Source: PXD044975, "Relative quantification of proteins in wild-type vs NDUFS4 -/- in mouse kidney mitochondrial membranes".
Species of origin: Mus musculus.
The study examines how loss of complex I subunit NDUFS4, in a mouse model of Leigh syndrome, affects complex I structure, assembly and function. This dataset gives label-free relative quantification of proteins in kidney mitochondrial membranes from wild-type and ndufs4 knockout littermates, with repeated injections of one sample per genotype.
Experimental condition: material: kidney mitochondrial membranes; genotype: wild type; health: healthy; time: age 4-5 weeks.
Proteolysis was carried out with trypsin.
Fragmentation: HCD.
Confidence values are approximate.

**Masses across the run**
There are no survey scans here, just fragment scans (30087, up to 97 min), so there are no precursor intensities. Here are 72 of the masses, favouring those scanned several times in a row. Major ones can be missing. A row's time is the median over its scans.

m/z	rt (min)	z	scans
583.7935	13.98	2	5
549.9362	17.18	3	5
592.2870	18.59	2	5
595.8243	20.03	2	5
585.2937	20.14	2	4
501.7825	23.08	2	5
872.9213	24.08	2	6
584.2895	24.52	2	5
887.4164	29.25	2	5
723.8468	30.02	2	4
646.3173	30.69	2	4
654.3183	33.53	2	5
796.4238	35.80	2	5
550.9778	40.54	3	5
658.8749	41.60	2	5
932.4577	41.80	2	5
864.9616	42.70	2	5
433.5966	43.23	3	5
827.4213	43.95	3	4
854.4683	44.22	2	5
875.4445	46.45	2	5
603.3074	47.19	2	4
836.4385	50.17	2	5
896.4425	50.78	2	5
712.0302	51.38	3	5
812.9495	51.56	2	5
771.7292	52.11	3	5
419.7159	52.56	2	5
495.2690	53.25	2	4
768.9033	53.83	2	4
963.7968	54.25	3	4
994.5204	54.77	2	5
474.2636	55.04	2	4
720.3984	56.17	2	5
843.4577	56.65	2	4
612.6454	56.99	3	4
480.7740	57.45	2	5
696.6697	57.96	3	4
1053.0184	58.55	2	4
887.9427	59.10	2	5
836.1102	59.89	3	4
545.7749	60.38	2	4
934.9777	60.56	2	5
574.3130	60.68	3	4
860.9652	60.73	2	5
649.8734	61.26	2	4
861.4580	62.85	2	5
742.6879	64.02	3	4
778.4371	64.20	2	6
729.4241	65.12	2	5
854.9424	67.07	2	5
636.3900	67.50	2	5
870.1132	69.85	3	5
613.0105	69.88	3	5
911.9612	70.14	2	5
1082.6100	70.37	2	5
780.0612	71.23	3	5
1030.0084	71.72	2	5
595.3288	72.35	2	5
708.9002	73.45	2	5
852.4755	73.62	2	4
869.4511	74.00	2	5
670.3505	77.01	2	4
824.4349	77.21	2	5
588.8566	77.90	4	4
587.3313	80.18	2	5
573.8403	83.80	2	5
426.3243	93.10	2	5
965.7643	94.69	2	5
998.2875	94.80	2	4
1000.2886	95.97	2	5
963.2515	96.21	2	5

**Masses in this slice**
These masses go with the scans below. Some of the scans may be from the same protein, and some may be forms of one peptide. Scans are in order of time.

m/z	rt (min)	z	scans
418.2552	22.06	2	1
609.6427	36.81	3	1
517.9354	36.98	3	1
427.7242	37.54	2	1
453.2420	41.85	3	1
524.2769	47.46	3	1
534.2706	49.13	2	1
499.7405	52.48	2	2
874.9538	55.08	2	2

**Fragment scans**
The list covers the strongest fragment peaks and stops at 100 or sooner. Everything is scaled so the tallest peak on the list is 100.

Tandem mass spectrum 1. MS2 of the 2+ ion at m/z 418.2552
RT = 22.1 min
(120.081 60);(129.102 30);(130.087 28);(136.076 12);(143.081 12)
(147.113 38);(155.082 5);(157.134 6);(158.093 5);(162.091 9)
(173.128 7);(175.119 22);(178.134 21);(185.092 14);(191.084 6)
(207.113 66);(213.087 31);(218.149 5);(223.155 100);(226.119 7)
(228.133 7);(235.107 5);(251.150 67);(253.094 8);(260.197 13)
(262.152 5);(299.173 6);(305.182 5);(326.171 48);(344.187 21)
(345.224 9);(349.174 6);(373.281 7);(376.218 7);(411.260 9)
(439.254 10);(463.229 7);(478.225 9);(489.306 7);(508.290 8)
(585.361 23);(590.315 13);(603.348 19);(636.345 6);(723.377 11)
Proposed peptide: HIPDIIK [highly likely]
Ions assigned: 147.113 (y1+ +K) | 260.197 (y2+ +I) | 373.281 (y3+ +I) | 585.361 (y5+ +PD) | 251.150 (b2+ +HI) | 463.229 (b4+ +PD) | 129.102 (y1-H2O+) | 130.087 (y1-NH3+) | 223.155 (a2+) | 326.171 (internal IPD) | 439.254 (internal IPDI)

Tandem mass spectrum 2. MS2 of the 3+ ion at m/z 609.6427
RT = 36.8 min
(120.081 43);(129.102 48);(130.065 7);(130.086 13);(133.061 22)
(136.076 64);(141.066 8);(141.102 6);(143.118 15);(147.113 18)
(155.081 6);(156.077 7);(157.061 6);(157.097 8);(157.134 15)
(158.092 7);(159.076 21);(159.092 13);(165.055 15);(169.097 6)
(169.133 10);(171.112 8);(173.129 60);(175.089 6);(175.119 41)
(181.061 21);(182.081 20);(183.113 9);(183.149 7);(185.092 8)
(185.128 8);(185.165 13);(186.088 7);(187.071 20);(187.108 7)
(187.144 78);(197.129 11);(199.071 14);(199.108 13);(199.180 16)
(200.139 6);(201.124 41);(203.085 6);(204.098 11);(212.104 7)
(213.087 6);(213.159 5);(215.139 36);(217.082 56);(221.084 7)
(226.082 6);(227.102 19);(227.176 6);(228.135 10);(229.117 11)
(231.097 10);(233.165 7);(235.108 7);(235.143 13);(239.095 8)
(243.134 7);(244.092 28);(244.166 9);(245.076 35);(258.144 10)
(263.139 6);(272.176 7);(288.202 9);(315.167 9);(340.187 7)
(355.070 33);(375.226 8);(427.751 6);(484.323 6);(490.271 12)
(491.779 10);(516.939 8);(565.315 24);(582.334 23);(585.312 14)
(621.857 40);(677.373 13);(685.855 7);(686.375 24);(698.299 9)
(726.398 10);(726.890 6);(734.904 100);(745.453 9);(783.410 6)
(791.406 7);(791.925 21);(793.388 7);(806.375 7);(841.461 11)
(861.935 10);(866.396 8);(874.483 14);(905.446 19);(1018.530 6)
Proposed peptide: DENPELFQLRPAQNR [almost certain]
Ions assigned: 175.119 (y1+ +R) | 585.312 (y5+) | 427.751 (y7++ +LR) | 491.779 (y8++ +Q) | 565.315 (y9++ +F) | 621.857 (y10++ +L) | 686.375 (y11++ +E) | 734.904 (y12++ +P) | 490.271 (y12+++) | 791.925 (y13++ +N) | 245.076 (b2+ +DE) | 698.299 (b6+) | 158.092 (y1-NH3+) | 677.373 (y11-H2O++) | 726.398 (y12-NH3++) | 783.410 (y13-NH3++) | 217.082 (a2+) | 340.187 (internal PEL) | 120.081 (imm F)

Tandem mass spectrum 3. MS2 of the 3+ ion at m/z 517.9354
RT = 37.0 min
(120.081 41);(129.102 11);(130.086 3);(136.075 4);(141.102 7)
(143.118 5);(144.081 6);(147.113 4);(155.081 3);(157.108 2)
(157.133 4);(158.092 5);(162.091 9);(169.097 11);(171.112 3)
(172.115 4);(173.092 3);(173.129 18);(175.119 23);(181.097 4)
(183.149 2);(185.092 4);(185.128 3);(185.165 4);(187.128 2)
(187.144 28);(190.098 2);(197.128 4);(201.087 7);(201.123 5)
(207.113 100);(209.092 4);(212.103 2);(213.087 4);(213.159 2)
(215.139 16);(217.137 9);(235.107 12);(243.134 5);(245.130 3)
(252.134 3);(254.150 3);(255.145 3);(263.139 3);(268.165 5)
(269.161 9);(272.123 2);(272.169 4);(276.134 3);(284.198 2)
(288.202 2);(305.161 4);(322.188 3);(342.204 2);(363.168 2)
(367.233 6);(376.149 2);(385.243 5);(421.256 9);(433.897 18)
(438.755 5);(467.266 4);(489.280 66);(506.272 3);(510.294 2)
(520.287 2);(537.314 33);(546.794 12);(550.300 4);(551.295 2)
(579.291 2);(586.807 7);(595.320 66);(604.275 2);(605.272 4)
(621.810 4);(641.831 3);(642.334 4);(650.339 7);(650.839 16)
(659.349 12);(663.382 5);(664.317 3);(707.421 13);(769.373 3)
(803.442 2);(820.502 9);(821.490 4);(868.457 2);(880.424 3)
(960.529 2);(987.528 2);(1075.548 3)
Proposed peptide: SFQPDTGRIEVFR [almost certain]
Ions assigned: 175.119 (y1+ +R) | 322.188 (y2+ +F) | 421.256 (y3+ +V) | 550.300 (y4+ +E) | 663.382 (y5+ +I) | 438.755 (y7++ +GR) | 489.280 (y8++ +T) | 546.794 (y9++ +D) | 595.320 (y10++ +P) | 659.349 (y11++ +Q) | 235.107 (b2+ +SF) | 363.168 (b3+ +Q) | 157.108 (y1-H2O+) | 158.092 (y1-NH3+) | 305.161 (y2-NH3+) | 960.529 (y8-NH3+) | 1075.548 (y9-NH3+) | 586.807 (y10-NH3++) | 650.339 (y11-H2O++) | 650.839 (y11-NH3++) | 207.113 (a2+) | 185.092 (internal PD-CO) | 213.087 (internal PD) | 215.139 (internal IE-CO) | 243.134 (internal IE) | 276.134 (internal FQ) | 342.204 (internal IEV) | 120.081 (imm F)

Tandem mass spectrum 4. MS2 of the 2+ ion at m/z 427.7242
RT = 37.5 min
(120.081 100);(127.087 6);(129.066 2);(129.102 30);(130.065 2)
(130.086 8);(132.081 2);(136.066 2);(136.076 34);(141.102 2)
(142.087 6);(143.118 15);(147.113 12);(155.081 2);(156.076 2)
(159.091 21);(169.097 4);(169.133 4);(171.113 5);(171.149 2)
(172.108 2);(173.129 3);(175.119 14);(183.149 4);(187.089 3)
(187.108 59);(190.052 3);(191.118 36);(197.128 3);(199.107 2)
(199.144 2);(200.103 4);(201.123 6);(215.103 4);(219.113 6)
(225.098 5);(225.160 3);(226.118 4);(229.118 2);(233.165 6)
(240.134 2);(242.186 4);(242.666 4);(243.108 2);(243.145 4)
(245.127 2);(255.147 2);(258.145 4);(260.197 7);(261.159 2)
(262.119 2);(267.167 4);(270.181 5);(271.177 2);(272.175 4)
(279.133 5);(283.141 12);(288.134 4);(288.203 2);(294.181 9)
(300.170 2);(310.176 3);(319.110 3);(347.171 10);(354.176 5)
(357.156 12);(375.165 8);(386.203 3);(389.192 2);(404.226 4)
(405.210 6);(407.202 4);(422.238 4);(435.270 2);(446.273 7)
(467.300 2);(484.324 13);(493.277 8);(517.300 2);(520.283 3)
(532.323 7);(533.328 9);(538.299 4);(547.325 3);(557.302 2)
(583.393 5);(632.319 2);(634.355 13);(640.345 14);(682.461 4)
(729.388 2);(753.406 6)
Proposed peptide: DVFAQFK [more likely than not]
Ions assigned: 147.113 (y1+ +K) | 294.181 (y2+ +F) | 422.238 (y3+ +Q) | 493.277 (y4+ +A) | 640.345 (y5+ +F) | 215.103 (b2+ +DV) | 129.102 (y1-H2O+) | 130.086 (y1-NH3+) | 404.226 (y3-H2O+) | 405.210 (y3-NH3+) | 187.108 (a2+) | 347.171 (internal FAQ) | 120.081 (imm F)

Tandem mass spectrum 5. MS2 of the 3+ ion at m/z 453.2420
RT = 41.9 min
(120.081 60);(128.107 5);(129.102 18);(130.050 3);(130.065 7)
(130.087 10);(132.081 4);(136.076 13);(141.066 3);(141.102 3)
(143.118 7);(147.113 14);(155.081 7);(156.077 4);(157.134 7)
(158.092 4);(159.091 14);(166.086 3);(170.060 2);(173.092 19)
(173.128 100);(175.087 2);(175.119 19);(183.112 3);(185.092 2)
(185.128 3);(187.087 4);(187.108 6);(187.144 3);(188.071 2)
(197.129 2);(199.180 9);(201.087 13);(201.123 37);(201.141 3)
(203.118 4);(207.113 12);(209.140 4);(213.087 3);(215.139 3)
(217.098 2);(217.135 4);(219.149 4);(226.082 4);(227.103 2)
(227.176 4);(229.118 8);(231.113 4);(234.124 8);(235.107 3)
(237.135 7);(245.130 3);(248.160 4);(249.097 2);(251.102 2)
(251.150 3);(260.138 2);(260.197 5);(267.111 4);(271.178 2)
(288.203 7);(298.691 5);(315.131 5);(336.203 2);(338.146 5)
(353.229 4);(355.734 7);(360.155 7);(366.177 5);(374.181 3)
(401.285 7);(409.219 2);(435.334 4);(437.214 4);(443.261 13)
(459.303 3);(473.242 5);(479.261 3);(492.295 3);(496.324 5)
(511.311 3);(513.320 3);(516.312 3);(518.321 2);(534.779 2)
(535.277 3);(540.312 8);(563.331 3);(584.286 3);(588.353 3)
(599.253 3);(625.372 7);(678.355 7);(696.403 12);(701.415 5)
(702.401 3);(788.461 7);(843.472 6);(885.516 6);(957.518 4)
Proposed peptide: SLAENFAEHVLK [almost certain]
Ions assigned: 147.113 (y1+ +K) | 260.197 (y2+ +L) | 496.324 (y4+ +HV) | 625.372 (y5+ +E) | 696.403 (y6+ +A) | 843.472 (y7+ +F) | 957.518 (y8+ +N) | 479.261 (y8++) | 201.123 (b2+ +SL) | 129.102 (y1-H2O+) | 130.087 (y1-NH3+) | 534.779 (y9-H2O++) | 183.112 (b2-H2O+) | 173.128 (a2+) | 315.131 (internal AEN) | 338.146 (internal AEH) | 366.177 (internal EHV) | 437.214 (internal AEHV) | 120.081 (imm F) | 535.277 (y9-H2O++ 13C)

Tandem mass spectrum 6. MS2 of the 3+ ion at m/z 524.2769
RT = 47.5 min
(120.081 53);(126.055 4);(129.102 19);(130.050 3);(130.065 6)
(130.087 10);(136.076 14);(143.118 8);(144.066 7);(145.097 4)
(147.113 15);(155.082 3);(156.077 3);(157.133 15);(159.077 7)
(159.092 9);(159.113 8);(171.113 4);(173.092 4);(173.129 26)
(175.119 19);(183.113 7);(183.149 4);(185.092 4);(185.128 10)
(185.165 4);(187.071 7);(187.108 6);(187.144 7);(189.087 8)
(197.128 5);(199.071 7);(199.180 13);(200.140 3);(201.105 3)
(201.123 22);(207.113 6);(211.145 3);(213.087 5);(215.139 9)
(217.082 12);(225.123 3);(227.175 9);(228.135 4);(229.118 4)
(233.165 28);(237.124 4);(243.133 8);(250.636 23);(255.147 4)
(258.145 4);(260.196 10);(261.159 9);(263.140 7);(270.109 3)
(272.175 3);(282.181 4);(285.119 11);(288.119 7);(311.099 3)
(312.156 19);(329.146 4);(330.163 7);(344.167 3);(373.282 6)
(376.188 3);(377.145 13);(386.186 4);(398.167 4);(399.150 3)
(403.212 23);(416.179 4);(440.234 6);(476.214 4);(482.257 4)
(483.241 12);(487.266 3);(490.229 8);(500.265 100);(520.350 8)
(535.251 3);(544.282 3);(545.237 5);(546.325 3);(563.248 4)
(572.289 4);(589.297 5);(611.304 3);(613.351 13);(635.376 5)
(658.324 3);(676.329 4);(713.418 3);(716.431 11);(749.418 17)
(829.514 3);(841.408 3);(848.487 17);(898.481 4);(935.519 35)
Proposed peptide: DTILETGEVIPPMR [almost certain]
Ions assigned: 175.119 (y1+ +R) | 403.212 (y3+ +PM) | 500.265 (y4+ +P) | 250.636 (y4++) | 613.351 (y5+ +I) | 898.481 (y8+ +GEV) | 217.082 (b2+ +DT) | 330.163 (b3+ +I) | 572.289 (b5+ +LE) | 386.186 (y3-NH3+) | 482.257 (y4-H2O+) | 483.241 (y4-NH3+) | 199.071 (b2-H2O+) | 312.156 (b3-H2O+) | 189.087 (a2+) | 270.109 (internal ETG-H2O) | 288.119 (internal ETG)

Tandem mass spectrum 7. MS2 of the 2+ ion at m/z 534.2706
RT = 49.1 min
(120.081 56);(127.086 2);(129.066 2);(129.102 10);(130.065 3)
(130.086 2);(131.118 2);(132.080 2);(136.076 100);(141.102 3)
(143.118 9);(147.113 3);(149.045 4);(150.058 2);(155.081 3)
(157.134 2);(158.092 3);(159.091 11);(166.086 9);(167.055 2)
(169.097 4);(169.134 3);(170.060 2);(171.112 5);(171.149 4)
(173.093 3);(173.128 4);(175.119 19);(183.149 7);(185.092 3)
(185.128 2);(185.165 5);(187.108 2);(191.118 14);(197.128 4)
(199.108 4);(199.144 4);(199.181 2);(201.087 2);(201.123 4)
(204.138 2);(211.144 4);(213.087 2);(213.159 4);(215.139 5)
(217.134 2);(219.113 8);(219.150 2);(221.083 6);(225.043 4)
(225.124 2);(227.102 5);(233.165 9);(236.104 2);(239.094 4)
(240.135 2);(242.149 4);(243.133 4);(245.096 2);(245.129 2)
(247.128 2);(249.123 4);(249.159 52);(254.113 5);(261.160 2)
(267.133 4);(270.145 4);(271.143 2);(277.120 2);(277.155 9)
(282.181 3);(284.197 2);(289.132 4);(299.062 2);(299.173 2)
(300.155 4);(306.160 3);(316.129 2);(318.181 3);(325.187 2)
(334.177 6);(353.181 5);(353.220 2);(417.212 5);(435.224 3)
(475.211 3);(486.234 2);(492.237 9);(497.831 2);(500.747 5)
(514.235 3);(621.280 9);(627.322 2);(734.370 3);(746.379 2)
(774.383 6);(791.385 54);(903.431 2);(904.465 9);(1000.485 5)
Proposed peptide: YLGIEWMR [almost certain]
Ions assigned: 175.119 (y1+ +R) | 306.160 (y2+ +M) | 492.237 (y3+ +W) | 621.280 (y4+ +E) | 734.370 (y5+ +I) | 791.385 (y6+ +G) | 904.465 (y7+ +L) | 277.155 (b2+ +YL) | 334.177 (b3+ +G) | 158.092 (y1-NH3+) | 289.132 (y2-NH3+) | 475.211 (y3-NH3+) | 249.159 (a2+) | 143.118 (internal LG-CO) | 171.112 (internal LG) | 215.139 (internal IE-CO) | 225.124 (internal IE-H2O) | 243.133 (internal IE) | 284.197 (internal LGI) | 300.155 (internal GIE) | 316.129 (internal EW) | 486.234 (internal GIEW) | 136.076 (imm Y) | 159.091 (imm W)

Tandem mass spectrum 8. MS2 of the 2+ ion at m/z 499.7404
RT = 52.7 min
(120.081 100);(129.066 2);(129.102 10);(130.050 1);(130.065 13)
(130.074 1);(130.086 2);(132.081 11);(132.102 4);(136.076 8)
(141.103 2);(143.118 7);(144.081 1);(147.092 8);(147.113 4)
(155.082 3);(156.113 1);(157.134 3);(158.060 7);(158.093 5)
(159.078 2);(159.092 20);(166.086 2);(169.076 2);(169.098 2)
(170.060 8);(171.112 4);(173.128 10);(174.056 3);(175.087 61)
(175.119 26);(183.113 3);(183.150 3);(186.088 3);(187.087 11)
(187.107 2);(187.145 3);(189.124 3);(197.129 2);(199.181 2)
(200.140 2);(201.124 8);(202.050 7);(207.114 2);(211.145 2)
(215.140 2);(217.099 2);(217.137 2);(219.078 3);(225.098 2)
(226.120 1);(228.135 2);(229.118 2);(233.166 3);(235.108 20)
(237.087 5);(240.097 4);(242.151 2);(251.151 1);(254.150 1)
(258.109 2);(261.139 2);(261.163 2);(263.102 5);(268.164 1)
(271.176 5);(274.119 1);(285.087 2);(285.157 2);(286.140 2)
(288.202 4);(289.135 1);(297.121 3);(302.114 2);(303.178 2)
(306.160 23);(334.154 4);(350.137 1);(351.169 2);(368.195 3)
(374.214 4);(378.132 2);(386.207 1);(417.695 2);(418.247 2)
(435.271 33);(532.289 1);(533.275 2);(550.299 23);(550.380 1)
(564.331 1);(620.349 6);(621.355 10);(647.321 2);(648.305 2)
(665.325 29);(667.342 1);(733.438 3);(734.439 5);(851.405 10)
Proposed peptide: FWDN[Deamidated]FLR [almost certain]
Ions assigned: 175.119 (y1+ +R) | 288.202 (y2+ +L) | 435.271 (y3+ +F) | 550.299 (y4+ +N[Deamidated]) | 665.325 (y5+ +D) | 851.405 (y6+ +W) | 334.154 (b2+ +FW) | 158.093 (y1-NH3+) | 271.176 (y2-NH3+) | 418.247 (y3-NH3+) | 532.289 (y4-H2O+) | 533.275 (y4-NH3+) | 648.305 (y5-NH3+) | 417.695 (y6-NH3++) | 306.160 (a2+) | 235.108 (internal N[Deamidated]F-CO) | 263.102 (internal N[Deamidated]F) | 274.119 (internal WD-CO) | 302.114 (internal WD) | 378.132 (internal DN[Deamidated]F) | 120.081 (imm F) | 159.092 (imm W)

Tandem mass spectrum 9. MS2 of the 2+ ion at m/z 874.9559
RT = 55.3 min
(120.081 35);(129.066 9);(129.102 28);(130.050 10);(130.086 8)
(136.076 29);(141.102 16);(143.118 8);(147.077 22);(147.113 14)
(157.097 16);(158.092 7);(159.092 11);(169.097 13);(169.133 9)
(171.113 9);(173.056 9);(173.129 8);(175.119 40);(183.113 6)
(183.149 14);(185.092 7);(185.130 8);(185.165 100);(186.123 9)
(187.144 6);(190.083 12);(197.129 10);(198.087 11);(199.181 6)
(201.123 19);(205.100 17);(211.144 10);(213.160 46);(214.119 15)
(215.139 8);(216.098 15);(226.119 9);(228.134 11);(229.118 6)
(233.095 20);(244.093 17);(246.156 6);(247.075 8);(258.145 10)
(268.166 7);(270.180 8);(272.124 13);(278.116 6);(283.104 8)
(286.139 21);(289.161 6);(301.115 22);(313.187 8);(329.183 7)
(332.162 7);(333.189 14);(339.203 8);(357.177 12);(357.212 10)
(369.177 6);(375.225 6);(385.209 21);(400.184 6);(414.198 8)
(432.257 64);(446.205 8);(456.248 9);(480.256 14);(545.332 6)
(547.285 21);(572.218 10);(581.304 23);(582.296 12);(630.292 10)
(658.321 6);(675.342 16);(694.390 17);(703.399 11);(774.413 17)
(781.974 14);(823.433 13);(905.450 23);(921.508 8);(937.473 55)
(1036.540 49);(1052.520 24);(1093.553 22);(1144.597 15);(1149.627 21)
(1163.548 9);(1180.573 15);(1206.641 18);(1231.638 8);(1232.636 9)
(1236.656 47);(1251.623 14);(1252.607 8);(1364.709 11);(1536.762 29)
Proposed peptide: IVGDLAQFMVQN[Deamidated]GLSR [highly likely]
Ions assigned: 175.119 (y1+ +R) | 432.257 (y4+ +GLS) | 547.285 (y5+ +N[Deamidated]) | 675.342 (y6+ +Q) | 774.413 (y7+ +V) | 905.450 (y8+ +M) | 1052.520 (y9+ +F) | 1180.573 (y10+ +Q) | 1251.623 (y11+ +A) | 1364.709 (y12+ +L) | 1536.762 (y14+ +GD) | 213.160 (b2+ +IV) | 270.180 (b3+ +G) | 385.209 (b4+ +D) | 158.092 (y1-NH3+) | 658.321 (y6-NH3+) | 1163.548 (y10-NH3+) | 185.165 (a2+) | 357.212 (a4+) | 258.145 (internal GLS) | 272.124 (internal VGD) | 286.139 (internal GDL) | 301.115 (internal QN[Deamidated]G) | 313.187 (internal LAQ) | 357.177 (internal GDLA) | 400.184 (internal VQN[Deamidated]G) | 414.198 (internal QN[Deamidated]GL) | 120.081 (imm F)

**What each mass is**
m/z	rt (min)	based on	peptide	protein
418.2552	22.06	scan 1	HIPDIIK	Pc (or a close relative)
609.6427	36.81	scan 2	DENPELFQLRPAQNR	Pc
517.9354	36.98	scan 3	SFQPDTGRIEVFR	Pc
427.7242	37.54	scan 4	DVFAQFK (uncertain)	Pc, if the peptide is right
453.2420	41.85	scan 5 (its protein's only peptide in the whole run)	SLAENFAEHVLK	Bcs1l (rests on one peptide)
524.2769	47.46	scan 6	DTILETGEVIPPMR	Ndufb6
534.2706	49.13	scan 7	YLGIEWMR	Gatm
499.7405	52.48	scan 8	FWDN[Deamidated]FLR	Ndufb6
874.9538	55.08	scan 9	IVGDLAQFMVQN[Deamidated]GLSR	Pc

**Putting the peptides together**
- Scans 1, 2, 3 and 9: 4 peptides of Pyruvate carboxylase, mitochondrial (Pc, Q05920). These scans cover residues 98-104, 386-398, 482-496 and 913-928 of its 1178 residues. 1 of the peptides could also come from a close relative. Scan 4 may belong here too.
- Scans 6 and 8: 2 peptides of NADH dehydrogenase [ubiquinone] 1 beta subcomplex subunit 6 (Ndufb6, Q3UIU2). These scans cover residues 46-52 and 108-121 of its 128 residues.